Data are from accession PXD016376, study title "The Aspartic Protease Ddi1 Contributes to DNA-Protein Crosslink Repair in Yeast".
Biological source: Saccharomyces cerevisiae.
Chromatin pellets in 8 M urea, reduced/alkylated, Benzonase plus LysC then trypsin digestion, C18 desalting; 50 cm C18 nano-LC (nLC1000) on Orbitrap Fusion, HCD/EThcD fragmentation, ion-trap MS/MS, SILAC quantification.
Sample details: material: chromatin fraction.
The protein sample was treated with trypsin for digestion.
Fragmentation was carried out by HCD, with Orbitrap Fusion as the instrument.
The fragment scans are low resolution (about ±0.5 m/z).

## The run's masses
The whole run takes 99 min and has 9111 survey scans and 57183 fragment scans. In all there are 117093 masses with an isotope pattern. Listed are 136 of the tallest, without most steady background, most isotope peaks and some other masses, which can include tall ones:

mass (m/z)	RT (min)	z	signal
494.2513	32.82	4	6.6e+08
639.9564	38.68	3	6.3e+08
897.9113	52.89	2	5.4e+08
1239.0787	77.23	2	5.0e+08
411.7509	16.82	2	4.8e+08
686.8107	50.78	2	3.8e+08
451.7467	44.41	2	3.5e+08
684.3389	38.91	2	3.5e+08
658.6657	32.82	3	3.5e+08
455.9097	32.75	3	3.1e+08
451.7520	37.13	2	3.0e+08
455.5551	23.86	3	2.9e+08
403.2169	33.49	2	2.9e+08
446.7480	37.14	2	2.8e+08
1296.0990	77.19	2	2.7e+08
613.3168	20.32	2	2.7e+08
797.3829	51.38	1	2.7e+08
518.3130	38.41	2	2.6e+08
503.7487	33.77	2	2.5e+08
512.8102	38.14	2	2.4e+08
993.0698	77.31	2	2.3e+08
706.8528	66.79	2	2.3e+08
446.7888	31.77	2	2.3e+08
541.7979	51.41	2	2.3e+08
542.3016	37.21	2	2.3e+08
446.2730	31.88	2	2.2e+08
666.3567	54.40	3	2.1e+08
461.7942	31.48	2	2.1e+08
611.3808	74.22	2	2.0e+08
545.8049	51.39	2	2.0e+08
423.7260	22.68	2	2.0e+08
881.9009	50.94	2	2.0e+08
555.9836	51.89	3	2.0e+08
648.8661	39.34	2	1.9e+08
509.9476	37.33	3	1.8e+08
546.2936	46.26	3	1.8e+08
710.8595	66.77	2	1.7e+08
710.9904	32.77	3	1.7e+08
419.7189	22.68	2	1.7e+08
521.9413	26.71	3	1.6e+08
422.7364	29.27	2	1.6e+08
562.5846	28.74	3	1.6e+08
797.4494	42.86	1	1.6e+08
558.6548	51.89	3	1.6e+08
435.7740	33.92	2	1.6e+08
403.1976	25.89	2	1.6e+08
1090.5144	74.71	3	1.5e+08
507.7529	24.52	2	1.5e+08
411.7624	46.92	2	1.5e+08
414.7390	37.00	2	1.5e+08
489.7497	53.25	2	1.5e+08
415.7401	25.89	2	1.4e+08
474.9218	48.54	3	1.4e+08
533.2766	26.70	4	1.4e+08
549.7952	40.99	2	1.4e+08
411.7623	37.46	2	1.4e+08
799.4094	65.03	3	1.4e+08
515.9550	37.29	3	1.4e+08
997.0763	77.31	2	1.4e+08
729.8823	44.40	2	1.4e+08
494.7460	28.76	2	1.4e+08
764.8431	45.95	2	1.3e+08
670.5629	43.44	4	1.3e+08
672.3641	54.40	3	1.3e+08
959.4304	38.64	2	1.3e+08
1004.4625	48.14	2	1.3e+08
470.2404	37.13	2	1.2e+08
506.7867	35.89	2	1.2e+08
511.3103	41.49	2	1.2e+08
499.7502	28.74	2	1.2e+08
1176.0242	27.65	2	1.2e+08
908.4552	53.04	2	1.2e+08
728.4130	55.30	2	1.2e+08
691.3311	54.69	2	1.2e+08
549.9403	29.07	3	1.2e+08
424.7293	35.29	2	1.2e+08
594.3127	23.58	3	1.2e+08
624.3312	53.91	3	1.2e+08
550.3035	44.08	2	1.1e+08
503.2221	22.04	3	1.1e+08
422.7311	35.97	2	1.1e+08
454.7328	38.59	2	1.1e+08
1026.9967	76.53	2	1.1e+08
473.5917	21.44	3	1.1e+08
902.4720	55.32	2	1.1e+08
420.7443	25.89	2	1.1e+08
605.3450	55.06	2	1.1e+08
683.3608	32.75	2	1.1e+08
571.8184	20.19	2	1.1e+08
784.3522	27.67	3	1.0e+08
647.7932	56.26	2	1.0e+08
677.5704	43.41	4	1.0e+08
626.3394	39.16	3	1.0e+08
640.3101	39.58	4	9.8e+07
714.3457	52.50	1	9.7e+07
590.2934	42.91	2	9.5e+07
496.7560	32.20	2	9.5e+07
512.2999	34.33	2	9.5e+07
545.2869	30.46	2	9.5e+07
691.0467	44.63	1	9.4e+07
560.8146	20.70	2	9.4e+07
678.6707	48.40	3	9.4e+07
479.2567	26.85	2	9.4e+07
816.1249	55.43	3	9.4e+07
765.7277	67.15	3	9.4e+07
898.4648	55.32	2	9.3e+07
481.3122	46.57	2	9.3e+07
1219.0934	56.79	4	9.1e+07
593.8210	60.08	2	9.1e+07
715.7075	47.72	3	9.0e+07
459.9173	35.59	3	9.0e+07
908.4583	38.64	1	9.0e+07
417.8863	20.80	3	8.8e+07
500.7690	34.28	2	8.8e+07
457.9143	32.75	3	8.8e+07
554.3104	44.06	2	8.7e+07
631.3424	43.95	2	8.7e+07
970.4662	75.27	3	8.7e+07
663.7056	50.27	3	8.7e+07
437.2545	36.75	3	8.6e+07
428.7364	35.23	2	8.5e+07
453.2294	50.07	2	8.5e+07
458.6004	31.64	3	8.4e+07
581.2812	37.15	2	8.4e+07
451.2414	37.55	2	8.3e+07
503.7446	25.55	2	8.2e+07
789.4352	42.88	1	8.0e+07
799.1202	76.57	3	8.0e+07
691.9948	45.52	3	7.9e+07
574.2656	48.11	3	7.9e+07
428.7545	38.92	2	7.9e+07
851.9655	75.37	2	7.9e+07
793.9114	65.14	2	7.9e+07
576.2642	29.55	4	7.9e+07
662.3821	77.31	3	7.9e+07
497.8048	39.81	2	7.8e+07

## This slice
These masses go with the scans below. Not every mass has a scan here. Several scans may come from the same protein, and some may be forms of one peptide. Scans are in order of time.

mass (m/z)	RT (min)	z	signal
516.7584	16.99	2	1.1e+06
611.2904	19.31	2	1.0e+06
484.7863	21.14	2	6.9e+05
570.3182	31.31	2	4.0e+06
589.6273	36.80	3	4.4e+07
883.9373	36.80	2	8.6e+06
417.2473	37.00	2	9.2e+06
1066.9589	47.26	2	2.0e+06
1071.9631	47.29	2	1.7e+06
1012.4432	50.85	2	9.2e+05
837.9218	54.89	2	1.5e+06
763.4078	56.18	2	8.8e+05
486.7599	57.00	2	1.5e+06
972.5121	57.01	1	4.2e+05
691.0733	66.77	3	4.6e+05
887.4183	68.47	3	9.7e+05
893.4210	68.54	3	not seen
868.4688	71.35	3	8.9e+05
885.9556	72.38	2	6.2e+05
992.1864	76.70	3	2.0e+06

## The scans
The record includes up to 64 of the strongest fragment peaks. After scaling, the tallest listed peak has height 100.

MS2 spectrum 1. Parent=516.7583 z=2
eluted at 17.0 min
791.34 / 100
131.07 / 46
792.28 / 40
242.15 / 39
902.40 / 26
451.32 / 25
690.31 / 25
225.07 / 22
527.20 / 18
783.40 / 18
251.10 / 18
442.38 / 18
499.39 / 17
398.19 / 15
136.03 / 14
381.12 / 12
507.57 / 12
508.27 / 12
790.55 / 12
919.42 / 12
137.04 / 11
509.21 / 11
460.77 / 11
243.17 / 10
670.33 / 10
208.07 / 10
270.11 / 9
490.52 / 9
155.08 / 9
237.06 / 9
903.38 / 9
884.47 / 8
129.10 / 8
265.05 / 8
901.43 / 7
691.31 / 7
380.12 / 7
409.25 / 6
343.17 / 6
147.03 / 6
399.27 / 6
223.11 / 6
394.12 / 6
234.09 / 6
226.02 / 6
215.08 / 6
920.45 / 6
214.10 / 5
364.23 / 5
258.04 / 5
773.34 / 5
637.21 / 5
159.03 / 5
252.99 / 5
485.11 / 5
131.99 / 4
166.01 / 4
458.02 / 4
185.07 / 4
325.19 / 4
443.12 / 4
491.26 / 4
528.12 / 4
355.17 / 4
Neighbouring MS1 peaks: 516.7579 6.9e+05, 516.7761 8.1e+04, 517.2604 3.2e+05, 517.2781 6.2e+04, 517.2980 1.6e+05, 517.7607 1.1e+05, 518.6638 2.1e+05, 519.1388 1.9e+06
Best candidate: LQTYEQDK(+8.01), high, 99%
From: T-complex protein 1 subunit epsilon (CCT5, P40413)
Annotation: immonium Y 136.03 | y1 155.08 | a2 214.10 | b2-NH3 225.07 | b2 242.15 | y2 270.11 | b3-H2O 325.19 | b3 343.17 | y3-H2O 380.12 | y3-NH3 381.12 | y3 398.19 | y7-H2O(2+) 451.32 | p-H2O(2+) 507.57 | y4 527.20 | y4+i 528.12 | y5 690.31 | y5+i 691.31 | y6-H2O 773.34 | y6 791.34 | y6+i 792.28 | y7-H2O 901.43 | y7-NH3 902.40 | y7-NH3+i 903.38 | y7 919.42 | y7+i 920.45

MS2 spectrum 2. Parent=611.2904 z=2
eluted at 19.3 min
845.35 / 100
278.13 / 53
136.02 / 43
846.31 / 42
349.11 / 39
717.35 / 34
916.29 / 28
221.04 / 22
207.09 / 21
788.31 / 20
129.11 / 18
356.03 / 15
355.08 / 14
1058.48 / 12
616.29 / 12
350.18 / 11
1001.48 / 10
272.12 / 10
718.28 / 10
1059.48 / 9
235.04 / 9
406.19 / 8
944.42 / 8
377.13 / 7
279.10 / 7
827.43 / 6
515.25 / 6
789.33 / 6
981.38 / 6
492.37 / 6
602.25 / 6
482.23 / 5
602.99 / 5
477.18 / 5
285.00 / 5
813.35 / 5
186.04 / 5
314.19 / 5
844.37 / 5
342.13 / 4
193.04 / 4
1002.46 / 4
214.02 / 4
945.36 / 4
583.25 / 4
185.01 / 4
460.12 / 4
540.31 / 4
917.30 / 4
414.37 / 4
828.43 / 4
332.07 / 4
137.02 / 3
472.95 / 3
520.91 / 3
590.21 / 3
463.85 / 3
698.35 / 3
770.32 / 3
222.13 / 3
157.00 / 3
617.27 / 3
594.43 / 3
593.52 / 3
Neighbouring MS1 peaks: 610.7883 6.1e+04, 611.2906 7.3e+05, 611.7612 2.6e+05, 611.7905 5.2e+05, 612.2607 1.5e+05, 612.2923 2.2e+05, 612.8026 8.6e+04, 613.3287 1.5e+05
Best candidate: YGGVGATTNESR(+10.01), high, 99%
From: Dynamin-related protein DNM1 (DNM1, P54861)
Annotation: y1 185.01 | a2 193.04 | b2 221.04 | y2 272.12 | b3 278.13 | a4 349.11 | b4 377.13 | a5 406.19 | a6 477.18 | y4 515.25 | p-H2O(2+) 602.25 | y5 616.29 | y5+i 617.27 | y6 717.35 | y6+i 718.28 | y7-H2O 770.32 | y7 788.31 | y7+i 789.33 | y8-H2O 827.43 | y8 845.35 | y8+i 846.31 | y9 944.42 | y9+i 945.36 | y10 1001.48 | y10+i 1002.46 | y11 1058.48 | y11+i 1059.48

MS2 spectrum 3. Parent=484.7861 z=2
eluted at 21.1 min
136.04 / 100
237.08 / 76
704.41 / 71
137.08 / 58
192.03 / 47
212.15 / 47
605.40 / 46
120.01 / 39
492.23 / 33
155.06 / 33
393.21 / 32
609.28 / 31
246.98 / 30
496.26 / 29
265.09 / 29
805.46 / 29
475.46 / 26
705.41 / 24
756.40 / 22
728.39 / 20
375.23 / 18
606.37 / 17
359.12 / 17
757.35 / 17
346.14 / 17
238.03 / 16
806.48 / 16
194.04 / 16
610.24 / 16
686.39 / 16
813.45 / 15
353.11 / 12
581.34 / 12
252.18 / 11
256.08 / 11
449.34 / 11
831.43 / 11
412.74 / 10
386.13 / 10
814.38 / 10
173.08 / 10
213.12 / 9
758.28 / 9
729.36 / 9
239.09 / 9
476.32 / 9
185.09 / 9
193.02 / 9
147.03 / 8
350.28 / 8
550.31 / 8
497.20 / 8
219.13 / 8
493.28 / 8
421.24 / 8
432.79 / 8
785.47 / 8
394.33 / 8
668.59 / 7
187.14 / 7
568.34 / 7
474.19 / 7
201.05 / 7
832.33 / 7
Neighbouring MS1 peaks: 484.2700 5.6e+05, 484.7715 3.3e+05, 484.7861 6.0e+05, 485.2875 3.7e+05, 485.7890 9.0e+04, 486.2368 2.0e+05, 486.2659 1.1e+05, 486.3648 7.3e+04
Best candidate: YTVLVHTK(+8.01), high, 99%
From: Iron transport multicopper oxidase FET3 (FET3, P38993)
Annotation: y1 155.06 | a2 237.08 | b2-H2O or y4(2+) 246.98 | y2 256.08 | b2 265.09 | b3-H2O 346.14 | y3-H2O 375.23 | y3 393.21 | y3+i 394.33 | y4-H2O 474.19 | y4 492.23 | y4+i 493.28 | y5 605.40 | y5+i 606.37 | y6-H2O 686.39 | y6 704.41 | y6+i 705.41 | y7 805.46 | y7+i 806.48

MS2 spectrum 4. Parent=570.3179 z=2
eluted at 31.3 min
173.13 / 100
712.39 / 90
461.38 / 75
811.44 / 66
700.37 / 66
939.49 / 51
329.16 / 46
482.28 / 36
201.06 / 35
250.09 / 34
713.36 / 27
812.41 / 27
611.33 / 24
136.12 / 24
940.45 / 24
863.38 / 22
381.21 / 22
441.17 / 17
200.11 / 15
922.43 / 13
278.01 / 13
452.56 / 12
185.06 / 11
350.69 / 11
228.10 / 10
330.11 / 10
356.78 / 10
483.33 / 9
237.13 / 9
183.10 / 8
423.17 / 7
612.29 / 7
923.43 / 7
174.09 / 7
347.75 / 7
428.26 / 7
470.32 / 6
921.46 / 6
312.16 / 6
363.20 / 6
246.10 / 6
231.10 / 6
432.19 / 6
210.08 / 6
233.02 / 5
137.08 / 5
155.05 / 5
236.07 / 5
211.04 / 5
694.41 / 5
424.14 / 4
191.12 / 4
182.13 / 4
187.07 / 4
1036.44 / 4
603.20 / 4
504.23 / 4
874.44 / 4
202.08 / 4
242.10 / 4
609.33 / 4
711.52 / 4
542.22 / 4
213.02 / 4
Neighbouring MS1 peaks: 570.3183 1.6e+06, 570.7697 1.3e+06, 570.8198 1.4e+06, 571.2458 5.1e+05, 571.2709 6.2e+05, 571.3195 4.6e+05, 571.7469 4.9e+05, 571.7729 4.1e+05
Best candidate: SIQVTETPVR(+10.01), high, 99%
From: Coatomer subunit beta' (SEC27, P41811)
Annotation: a2 173.13 | b2-H2O 183.10 | y1 185.06 | b2 201.06 | b3-NH3 312.16 | b3 329.16 | y6(2+) 356.78 | y3-H2O 363.20 | y3 381.21 | b4 428.26 | y8-H2O(2+) 461.38 | y8(2+) 470.32 | y4 482.28 | y4+i 483.33 | y5 611.33 | y5+i 612.29 | y6-H2O 694.41 | y6 712.39 | y6+i 713.36 | y7 811.44 | y7+i 812.41 | y8-H2O 921.46 | y8-NH3 922.43 | y8-NH3+i 923.43 | y8 939.49 | y8+i 940.45

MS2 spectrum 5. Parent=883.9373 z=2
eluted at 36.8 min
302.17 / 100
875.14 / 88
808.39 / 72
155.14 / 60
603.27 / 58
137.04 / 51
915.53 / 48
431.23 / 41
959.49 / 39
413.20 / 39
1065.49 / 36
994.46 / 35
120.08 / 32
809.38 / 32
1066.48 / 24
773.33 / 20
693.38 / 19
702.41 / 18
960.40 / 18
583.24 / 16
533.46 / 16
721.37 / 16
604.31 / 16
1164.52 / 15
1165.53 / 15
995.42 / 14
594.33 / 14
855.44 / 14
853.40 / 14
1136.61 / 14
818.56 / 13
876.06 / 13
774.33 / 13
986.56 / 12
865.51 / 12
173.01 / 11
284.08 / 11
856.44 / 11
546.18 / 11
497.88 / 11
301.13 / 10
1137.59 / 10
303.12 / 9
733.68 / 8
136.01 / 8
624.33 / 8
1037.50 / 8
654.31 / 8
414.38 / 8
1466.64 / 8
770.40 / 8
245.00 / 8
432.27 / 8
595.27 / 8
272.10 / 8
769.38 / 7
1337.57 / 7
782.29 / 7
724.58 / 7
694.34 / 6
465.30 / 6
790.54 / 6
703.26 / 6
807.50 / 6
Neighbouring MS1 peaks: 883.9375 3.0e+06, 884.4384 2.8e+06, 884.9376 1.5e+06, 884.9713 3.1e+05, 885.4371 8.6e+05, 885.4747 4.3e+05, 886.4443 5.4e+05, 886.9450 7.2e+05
Best candidate: R(+10.01)IGQEVDGEAVGDEFK(+8.01), high, 99%
From: Small ribosomal subunit protein eS6A (RPS6A, P0CX37)
Annotation: immonium F 120.08 | y1-H2O 137.04 | y1 155.14 | y2-H2O 284.08 | y2 302.17 | y3-H2O 413.20 | y3-H2O+i 414.38 | y3 431.23 | y3+i 432.27 | b4 465.30 | b9(2+) 497.88 | b10(2+) 533.46 | y4 546.18 | b5 594.33 | y5 603.27 | y5+i 604.31 | b6 693.38 | b6+i 694.34 | y6 702.41 | y6+i 703.26 | y7 773.33 | y7+i 774.33 | b7-H2O 790.54 | b7 808.39 | b7+i 809.38 | b8 865.51 | p-H2O(2+) 875.14 | y9 959.49 | y9+i 960.40 | b9 994.46 | b9+i 995.42 | a10 1037.50 | b10 1065.49 | b10+i 1066.48 | a11 1136.61 | b11 1164.52

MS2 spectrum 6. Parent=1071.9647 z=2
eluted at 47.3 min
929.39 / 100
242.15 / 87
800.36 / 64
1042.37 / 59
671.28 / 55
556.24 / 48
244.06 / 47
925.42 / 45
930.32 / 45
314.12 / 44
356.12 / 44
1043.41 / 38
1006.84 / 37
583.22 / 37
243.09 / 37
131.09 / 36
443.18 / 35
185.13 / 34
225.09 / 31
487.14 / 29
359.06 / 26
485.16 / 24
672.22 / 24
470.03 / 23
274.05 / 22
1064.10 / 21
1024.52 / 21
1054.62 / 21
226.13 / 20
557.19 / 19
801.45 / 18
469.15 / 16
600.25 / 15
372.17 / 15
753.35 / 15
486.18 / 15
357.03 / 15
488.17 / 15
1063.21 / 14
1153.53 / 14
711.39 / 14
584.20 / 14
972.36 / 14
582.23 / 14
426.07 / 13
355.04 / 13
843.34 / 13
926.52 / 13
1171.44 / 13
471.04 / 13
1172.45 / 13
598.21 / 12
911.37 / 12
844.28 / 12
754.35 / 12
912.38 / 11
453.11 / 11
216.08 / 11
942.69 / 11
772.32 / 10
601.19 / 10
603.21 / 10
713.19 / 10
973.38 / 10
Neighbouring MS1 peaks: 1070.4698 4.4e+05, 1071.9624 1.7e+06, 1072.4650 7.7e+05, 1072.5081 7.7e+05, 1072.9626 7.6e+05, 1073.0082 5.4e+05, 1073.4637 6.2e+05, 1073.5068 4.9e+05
Best candidate: IQNEDQDEELEEDLEER(+10.01), high, 99%
From: Nucleosome assembly protein (NAP1, P25293)
Annotation: y1 185.13 | b2-NH3 225.09 | b2 242.15 | y2 314.12 | b3 356.12 | b3+i 357.03 | y3 443.18 | b4 485.16 | y4 556.24 | y4+i 557.19 | b5-H2O 582.23 | b5-NH3 583.22 | b5-NH3+i 584.20 | b5 600.25 | y5 671.28 | y5+i 672.22 | y12(2+) 772.32 | y6 800.36 | y6+i 801.45 | b7 843.34 | y7-H2O 911.37 | y7 929.39 | y7+i 930.32 | b8 972.36 | b8+i 973.38 | y8 1042.37 | y8+i 1043.41 | p-H2O(2+) 1063.21 | y9-H2O 1153.53 | y9 1171.44

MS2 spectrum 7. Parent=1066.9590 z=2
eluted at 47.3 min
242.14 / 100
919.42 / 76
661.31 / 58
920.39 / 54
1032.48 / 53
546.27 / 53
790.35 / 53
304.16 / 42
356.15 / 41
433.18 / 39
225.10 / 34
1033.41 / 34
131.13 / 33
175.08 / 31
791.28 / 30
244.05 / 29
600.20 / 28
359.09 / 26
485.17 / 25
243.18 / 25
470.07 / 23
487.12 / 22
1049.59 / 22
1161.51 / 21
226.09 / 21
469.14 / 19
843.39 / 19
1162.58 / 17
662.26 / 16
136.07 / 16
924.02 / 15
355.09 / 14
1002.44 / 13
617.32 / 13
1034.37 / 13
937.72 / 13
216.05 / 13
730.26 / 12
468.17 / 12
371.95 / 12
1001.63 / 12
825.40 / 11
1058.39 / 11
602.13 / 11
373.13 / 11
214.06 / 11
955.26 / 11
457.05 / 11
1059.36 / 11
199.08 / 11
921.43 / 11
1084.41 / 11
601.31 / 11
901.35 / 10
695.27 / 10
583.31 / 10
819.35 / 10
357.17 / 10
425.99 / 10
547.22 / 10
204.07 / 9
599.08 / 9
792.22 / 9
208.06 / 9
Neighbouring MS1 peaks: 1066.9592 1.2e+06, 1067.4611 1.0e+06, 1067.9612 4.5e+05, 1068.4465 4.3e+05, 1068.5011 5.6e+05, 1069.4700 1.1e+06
Compared with scan 6, the neutral mass is about 10.01 Da lighter. Shared peaks include that scan's b2, b3, b4, b5 and b7. Shifted by that mass: scan 6's y1 to 175.08, y2 to 304.16, y3 to 433.18, y4 to 546.27, y5 to 661.31.
Best candidate: IQNEDQDEELEEDLEER, high, 99%
From: Nucleosome assembly protein (NAP1, P25293)
Annotation: y1 175.08 | a2 214.06 | b2-NH3 225.10 | b2 242.14 | y2 304.16 | b3 356.15 | b3+i 357.17 | y3 433.18 | b4-NH3 468.17 | b4 485.17 | y4 546.27 | y4+i 547.22 | b5-NH3 583.31 | b5 600.20 | b5+i 601.31 | y5 661.31 | y5+i 662.26 | y6 790.35 | y6+i 791.28 | b7 843.39 | y7-H2O 901.35 | y7 919.42 | y7+i 920.39 | b8-NH3 955.26 | y8 1032.48 | y8+i 1033.41 | b9-NH3 1084.41 | y9 1161.51 | y9+i 1162.58

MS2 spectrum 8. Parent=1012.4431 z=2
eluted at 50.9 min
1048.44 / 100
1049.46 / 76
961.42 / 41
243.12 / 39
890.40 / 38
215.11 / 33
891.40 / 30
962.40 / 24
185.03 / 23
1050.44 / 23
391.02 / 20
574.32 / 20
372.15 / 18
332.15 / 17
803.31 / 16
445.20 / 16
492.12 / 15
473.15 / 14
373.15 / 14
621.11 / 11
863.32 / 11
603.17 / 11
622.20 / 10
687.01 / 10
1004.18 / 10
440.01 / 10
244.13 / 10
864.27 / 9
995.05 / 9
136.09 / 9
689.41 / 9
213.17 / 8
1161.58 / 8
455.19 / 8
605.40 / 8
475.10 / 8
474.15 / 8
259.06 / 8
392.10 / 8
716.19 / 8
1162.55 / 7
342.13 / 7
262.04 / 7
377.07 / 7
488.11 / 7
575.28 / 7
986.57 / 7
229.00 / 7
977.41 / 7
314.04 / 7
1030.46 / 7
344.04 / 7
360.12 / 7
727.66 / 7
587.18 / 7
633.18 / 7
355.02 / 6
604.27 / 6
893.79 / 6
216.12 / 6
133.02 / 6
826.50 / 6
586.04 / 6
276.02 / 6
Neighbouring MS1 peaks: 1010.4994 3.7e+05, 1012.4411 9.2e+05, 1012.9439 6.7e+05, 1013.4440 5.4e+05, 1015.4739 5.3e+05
Best candidate: LEETC(+57.02)DDISASNDELFR(+10.01), high, 99%
From: T-complex protein 1 subunit epsilon (CCT5, P40413)
Annotation: y1 185.03 | a2 215.11 | b2 243.12 | y2 332.15 | a3 344.04 | b3 372.15 | y3 445.20 | b4-H2O 455.19 | b4 473.15 | y4 574.32 | y4+i 575.28 | b5 633.18 | y5 689.41 | y6 803.31 | b7 863.32 | y7 890.40 | y8 961.42 | y8+i 962.40 | y9-H2O 1030.46 | y9 1048.44 | y9+i 1049.46 | y10 1161.58 | y10+i 1162.55

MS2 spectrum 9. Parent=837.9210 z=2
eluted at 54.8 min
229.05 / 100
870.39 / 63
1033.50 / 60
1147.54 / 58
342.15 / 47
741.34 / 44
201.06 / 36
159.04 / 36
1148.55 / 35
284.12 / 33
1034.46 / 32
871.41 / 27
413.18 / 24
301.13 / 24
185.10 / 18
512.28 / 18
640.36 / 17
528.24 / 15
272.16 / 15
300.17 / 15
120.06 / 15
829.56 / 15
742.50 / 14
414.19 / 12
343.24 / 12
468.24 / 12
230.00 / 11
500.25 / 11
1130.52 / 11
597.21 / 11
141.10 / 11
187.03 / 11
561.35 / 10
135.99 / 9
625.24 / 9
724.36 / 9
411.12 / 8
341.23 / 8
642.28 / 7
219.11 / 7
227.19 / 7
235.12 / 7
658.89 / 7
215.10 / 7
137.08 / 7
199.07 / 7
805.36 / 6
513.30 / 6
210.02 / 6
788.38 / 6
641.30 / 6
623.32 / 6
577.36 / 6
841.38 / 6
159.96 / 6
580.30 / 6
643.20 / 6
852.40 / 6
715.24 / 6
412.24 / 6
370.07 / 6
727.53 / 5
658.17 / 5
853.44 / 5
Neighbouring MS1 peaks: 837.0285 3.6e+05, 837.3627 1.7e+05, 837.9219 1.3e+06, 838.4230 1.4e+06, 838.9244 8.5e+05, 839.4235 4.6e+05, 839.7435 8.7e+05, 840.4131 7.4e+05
Best candidate: VELWNYETQVEVR(+10.01), low, 50% or VEIWNYETQVEVR(+10.01), low, 50%
These differ only by I and L, which have the same mass.
From: Coatomer subunit beta' (SEC27, P41811)
Annotation (top candidate): immonium Y 135.99 | immonium W 159.04 | y1 185.10 | a2 201.06 | b2 229.05 | y2 284.12 | b3 342.15 | y3 413.18 | a4 500.25 | y4 512.28 | y4+i 513.30 | b4 528.24 | y5-NH3 623.32 | b5-NH3 625.24 | y5 640.36 | y5+i 641.30 | b5 642.28 | y6-NH3 or y11(2+) 724.36 | y6 741.34 | y6+i 742.50 | b6 805.36 | y7-H2O 852.40 | y7 870.39 | y7+i 871.41 | y8 1033.50 | y8+i 1034.46 | y9-NH3 1130.52 | y9 1147.54 | y9+i 1148.55

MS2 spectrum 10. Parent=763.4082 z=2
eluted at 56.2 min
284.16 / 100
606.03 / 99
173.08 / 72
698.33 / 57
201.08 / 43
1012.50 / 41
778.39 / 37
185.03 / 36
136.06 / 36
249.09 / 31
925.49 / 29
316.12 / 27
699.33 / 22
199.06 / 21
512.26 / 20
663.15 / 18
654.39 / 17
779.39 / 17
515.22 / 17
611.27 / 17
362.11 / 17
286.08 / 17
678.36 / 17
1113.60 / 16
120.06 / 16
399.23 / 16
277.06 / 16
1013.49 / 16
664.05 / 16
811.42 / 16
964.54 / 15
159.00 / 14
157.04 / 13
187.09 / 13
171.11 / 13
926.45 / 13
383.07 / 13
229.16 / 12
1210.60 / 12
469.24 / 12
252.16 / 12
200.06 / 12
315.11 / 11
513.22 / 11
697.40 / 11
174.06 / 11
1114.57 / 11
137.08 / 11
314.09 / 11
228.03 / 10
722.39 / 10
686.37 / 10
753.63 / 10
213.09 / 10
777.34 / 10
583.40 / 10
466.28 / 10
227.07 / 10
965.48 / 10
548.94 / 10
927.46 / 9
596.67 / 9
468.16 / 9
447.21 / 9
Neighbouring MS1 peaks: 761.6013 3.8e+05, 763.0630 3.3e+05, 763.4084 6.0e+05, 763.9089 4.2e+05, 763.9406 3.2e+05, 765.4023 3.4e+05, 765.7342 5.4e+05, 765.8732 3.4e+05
Best candidate: SIDPTSNLSVLDVR(+10.01), high, 99%
From: Dynamin-related protein DNM1 (DNM1, P54861)
Annotation: a2 173.08 | y1 185.03 | b2 201.08 | y2 284.16 | b3 316.12 | y3 399.23 | y4 512.26 | y11(2+) 606.03 | y5 611.27 | y6 698.33 | y6+i 699.33 | y7 811.42 | y8 925.49 | y8+i 926.45 | y9 1012.50 | y9+i 1013.49 | y10 1113.60 | y10+i 1114.57 | y11 1210.60

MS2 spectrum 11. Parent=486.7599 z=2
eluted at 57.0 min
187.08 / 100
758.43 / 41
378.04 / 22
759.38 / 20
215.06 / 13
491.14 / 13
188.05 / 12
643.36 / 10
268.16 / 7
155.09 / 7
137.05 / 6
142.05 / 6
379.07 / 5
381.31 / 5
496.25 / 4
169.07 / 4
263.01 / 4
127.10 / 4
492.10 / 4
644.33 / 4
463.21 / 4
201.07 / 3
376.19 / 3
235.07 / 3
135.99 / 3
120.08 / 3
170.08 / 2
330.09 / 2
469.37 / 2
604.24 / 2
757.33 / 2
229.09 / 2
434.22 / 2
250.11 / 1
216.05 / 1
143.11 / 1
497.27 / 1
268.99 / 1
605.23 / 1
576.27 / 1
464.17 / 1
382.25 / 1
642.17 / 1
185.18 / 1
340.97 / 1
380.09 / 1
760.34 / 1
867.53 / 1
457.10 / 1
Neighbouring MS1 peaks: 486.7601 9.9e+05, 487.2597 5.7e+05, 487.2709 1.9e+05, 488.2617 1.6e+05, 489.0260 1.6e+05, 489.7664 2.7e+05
Best candidate: DVDFDLIK(+8.01), high, 99%
From: T-complex protein 1 subunit epsilon (CCT5, P40413)
Annotation: immonium F 120.08 | y1-H2O 137.05 | y1 155.09 | a2 187.08 | b2 215.06 | y2 268.16 | b3 330.09 | y3 381.31 | y3+i 382.25 | y4 496.25 | y4+i 497.27 | y5 643.36 | y5+i 644.33 | y6 758.43 | y6+i 759.38

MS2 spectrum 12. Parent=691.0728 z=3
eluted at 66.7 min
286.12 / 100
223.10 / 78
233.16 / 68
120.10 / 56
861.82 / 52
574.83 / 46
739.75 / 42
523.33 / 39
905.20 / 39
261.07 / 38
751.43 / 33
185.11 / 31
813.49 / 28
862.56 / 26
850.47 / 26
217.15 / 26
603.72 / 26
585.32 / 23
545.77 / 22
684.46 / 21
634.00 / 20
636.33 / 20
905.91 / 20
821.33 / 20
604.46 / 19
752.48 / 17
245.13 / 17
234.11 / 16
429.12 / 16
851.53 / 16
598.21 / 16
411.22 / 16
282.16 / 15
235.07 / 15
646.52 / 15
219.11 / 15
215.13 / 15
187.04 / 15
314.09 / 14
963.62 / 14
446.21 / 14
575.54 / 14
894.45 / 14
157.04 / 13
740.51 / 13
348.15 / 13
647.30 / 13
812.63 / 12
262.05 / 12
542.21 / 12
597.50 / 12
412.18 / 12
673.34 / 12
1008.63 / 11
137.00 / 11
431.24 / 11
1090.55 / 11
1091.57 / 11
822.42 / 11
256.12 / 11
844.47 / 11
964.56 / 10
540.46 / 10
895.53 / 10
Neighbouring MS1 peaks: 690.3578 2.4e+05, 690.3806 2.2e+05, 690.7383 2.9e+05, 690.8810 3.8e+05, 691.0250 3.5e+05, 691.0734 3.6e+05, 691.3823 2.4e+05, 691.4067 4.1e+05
Best candidate: VFSPHVLNLTLVDLPGITK(+8.01), high, 98%
From: Dynamin-related protein DNM1 (DNM1, P54861)
Annotation: immonium F 120.10 | y3(2+) 185.11 | a2 219.11 | y2 256.12 | b4 431.24 | y5 523.33 | y6 636.33 | y12(2+) 646.52 | y7 751.43 | y15(2+) 821.33 | y8 850.47 | y8+i 851.53 | b8 894.45 | y9 963.62 | y9+i 964.56

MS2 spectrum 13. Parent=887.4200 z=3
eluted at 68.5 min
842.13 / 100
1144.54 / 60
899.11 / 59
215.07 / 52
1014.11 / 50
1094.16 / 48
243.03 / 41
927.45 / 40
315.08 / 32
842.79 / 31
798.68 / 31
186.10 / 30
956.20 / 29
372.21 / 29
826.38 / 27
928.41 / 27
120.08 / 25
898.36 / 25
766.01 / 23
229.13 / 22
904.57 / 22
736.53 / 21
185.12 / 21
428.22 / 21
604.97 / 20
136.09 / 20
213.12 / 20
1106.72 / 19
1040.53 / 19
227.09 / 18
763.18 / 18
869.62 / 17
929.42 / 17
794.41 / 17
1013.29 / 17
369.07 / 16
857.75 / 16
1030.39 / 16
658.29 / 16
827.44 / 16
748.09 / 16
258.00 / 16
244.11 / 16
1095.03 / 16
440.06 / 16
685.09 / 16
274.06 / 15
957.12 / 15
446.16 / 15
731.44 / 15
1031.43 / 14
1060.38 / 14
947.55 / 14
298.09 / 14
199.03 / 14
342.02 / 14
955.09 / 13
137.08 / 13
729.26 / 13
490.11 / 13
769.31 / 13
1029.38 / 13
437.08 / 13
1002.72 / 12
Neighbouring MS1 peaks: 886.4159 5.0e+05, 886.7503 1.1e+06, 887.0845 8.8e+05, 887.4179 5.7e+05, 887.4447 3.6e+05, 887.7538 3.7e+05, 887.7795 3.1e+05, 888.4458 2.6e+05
Best candidate: LEETC(+57.02)DDISASNDELFRDFLLR at M+2, medium, 80% or LEETC(+57.02)DDISASN(+0.98)DELFRDFLLR at M+1, very low, 10%
Either deamidation, or the instrument picked a heavier isotope.
From: T-complex protein 1 subunit epsilon (CCT5, P40413)
Annotation (top candidate): immonium F 120.08 | a2 215.07 | b2 243.03 | b3 372.21 | y9(2+) 604.97 | b6 748.09 | y12(2+) or y19(3+) 763.18 | y13(2+) 798.68 | y14(2+) 842.13 | y15(2+) 898.36 | y16(2+) 956.20 | y19(2+) 1144.54

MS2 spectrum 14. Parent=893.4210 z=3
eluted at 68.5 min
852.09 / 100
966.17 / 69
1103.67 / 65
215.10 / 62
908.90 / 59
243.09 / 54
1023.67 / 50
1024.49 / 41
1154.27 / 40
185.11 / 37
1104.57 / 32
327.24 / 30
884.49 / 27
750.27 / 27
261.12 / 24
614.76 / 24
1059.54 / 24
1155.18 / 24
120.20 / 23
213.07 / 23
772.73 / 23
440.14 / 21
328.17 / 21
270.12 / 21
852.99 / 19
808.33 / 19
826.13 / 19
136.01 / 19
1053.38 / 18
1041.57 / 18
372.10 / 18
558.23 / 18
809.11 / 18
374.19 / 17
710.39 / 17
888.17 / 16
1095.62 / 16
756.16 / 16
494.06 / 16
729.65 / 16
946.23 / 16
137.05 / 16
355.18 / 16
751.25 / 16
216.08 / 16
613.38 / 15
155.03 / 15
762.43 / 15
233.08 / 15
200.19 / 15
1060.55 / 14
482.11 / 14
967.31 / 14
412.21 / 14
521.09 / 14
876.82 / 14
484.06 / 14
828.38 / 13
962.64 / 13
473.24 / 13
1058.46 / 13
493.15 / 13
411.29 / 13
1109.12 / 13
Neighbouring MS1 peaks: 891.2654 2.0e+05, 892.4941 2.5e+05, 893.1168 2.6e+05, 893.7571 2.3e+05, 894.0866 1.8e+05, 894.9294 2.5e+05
Against scan 8, the neutral mass is about 654.37 Da heavier. Recurring here: scan 8's b2, b3, b4 and y1.
Best candidate: LEETC(+57.02)DDISASNDELFR(+10.01)DFLLR(+10.01), high, 99%
From: T-complex protein 1 subunit epsilon (CCT5, P40413)
Annotation: immonium F 120.20 | y1 185.11 | a2 215.10 | b2 243.09 | b3 372.10 | y3 411.29 | b4 473.24 | y7(2+) 494.06 | y4 558.23 | y11(2+) 729.65 | y13(2+) 808.33 | y14(2+) 852.09 | y15(2+) 908.90 | y16(2+) 966.17 | y17(2+) 1023.67 | y18(2+) 1103.67 | y19(2+) 1154.27

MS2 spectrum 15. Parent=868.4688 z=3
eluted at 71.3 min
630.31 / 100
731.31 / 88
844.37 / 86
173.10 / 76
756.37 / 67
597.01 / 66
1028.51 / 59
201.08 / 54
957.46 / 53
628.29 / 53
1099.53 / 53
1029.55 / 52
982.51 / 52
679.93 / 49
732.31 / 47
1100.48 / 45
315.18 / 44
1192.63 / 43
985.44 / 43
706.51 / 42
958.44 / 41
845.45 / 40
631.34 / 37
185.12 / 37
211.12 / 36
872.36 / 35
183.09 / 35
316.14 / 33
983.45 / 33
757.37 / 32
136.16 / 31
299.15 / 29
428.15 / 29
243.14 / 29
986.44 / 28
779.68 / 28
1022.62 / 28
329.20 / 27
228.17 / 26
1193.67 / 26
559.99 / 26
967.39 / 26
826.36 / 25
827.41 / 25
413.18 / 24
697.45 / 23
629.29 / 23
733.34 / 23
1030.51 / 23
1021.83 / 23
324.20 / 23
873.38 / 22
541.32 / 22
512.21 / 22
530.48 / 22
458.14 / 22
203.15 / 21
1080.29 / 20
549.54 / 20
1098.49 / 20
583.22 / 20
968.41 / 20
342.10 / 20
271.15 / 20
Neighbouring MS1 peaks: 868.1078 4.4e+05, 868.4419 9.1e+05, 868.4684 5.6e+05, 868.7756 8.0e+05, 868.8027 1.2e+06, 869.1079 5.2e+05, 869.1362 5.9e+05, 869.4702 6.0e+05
Best candidate: IGTINEEDILANQPLLLQSIQDR(+10.01), high, 99%
From: Nucleosome assembly protein (NAP1, P25293)
Annotation: y1 185.12 | y4(2+) 271.15 | y3 428.15 | y4 541.32 | y10(2+) 597.01 | y5 or b6 628.29 | b13-H2O(2+) 697.45 | b13(2+) 706.51 | y6 756.37 | b8 872.36 | b8+i 873.38 | b9-H2O 967.39 | y8 982.51 | y8+i 983.45 | b9 985.44 | b9+i 986.44 | b10 1098.49 | y10 1192.63 | y10+i 1193.67

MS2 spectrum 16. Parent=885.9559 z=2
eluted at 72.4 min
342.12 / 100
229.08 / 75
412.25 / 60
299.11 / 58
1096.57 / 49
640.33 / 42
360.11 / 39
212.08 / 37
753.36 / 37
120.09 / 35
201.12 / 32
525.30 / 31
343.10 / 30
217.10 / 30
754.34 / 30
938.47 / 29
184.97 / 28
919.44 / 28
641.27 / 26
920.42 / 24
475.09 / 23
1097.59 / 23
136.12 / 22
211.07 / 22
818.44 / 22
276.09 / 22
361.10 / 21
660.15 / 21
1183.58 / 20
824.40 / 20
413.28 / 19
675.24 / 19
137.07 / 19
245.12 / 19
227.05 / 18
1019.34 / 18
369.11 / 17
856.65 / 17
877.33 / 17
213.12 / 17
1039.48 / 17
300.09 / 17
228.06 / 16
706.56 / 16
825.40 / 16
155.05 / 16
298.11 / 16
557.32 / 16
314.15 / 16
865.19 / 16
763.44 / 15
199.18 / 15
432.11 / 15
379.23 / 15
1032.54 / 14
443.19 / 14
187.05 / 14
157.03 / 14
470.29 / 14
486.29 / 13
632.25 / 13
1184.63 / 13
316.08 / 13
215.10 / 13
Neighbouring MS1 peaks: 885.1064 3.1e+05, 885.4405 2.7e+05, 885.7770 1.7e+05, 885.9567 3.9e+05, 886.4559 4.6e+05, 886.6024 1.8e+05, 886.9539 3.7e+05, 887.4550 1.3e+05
Best candidate: LDLMDSGTNALDILSGK(+8.01), high, 99%
From: Dynamin-related protein DNM1 (DNM1, P54861)
Annotation: y1 155.05 | a2 201.12 | b2-H2O 211.07 | y2 212.08 | b2 229.08 | y3 299.11 | a3 314.15 | b3 342.12 | y4 412.25 | y4+i 413.28 | y5 525.30 | y6 640.33 | b6 675.24 | y7 753.36 | y8 824.40 | y9 938.47 | y10 1039.48 | y11 1096.57 | y11+i 1097.59 | y12 1183.58 | y12+i 1184.63

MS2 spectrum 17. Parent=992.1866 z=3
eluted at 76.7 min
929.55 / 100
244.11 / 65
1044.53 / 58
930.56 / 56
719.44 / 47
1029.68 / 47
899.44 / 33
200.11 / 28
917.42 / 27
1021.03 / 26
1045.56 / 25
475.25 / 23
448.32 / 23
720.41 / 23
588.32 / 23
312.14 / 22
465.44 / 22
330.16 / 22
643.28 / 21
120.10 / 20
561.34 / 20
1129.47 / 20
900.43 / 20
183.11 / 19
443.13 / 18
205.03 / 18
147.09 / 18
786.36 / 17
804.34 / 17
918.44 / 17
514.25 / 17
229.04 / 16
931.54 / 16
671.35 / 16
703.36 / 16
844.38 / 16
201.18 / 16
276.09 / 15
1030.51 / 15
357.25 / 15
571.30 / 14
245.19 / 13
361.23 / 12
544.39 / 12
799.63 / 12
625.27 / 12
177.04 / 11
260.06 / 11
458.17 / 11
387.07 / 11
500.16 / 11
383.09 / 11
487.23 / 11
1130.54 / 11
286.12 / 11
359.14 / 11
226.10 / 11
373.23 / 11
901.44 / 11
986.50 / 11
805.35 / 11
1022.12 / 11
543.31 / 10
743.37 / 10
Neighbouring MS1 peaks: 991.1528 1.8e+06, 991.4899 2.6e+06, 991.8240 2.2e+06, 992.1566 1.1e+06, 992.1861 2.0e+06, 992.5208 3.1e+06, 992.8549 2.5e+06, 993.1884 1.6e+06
Best candidate: GFAQALDTIPMTLAENSGLDPIGTLSTLK, high, 99%
From: T-complex protein 1 subunit epsilon (CCT5, P40413)
Annotation: immonium F 120.10 | y1 147.09 | a2 177.04 | b2 205.03 | y2 260.06 | b3 276.09 | y3 361.23 | y4 448.32 | b5-NH3 458.17 | y9(2+) 465.44 | b5 475.25 | y5-H2O 543.31 | y5 561.34 | b6-NH3 571.30 | b6 588.32 | b7 703.36 | y7 719.44 | y7+i 720.41 | b8-H2O 786.36 | b8 804.34 | b8+i 805.35 | b9-H2O 899.44 | b9 917.42 | b9+i 918.44 | y9 929.55 | y9+i 930.56 | y20(2+) 1029.68 | y10 1044.53 | y10+i 1045.56

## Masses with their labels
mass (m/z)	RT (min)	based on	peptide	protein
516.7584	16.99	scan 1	LQTYEQDK(+8.01)	CCT5
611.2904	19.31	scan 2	YGGVGATTNESR(+10.01)	DNM1
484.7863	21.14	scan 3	YTVLVHTK(+8.01)	FET3
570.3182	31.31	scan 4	SIQVTETPVR(+10.01)	SEC27
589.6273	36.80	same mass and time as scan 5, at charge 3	R(+10.01)IGQEVDGEAVGDEFK(+8.01)	RPS6A
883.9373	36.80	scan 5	R(+10.01)IGQEVDGEAVGDEFK(+8.01)	RPS6A
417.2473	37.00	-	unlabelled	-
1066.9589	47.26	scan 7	IQNEDQDEELEEDLEER	NAP1
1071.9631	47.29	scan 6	IQNEDQDEELEEDLEER(+10.01)	NAP1
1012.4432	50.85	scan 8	LEETC(+57.02)DDISASNDELFR(+10.01)	CCT5
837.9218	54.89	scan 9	VELWNYETQVEVR(+10.01) (I or L uncertain)	SEC27
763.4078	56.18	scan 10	SIDPTSNLSVLDVR(+10.01)	DNM1
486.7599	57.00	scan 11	DVDFDLIK(+8.01)	CCT5
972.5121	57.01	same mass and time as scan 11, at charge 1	DVDFDLIK(+8.01)	CCT5
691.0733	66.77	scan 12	VFSPHVLNLTLVDLPGITK(+8.01)	DNM1
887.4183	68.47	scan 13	LEETC(+57.02)DDISASNDELFRDFLLR at M+2 (uncertain)	CCT5
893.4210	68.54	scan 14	LEETC(+57.02)DDISASNDELFR(+10.01)DFLLR(+10.01)	CCT5
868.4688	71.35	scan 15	IGTINEEDILANQPLLLQSIQDR(+10.01)	NAP1
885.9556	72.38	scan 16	LDLMDSGTNALDILSGK(+8.01)	DNM1
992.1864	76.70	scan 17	GFAQALDTIPMTLAENSGLDPIGTLSTLK	CCT5

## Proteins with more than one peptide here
- Scans 1, 8, 11, 13, 14 and 17: 5 peptides of T-complex protein 1 subunit epsilon (CCT5, P40413). These scans cover residues 161-182, 218-225, 298-305 and 471-499 of its 562 residues.
- Scans 2, 10, 12 and 16: 4 peptides of Dynamin-related protein DNM1 (DNM1, P54861). These scans cover residues 163-181, 246-262, 353-364 and 415-428 of its 757 residues.
- Scans 4 and 9: 2 peptides of Coatomer subunit beta' (SEC27, P41811). These scans cover residues 37-59 of its 889 residues.
- Scans 6, 7 and 15: 2 peptides of Nucleosome assembly protein (NAP1, P25293). These scans cover residues 51-73 and 321-337 of its 417 residues.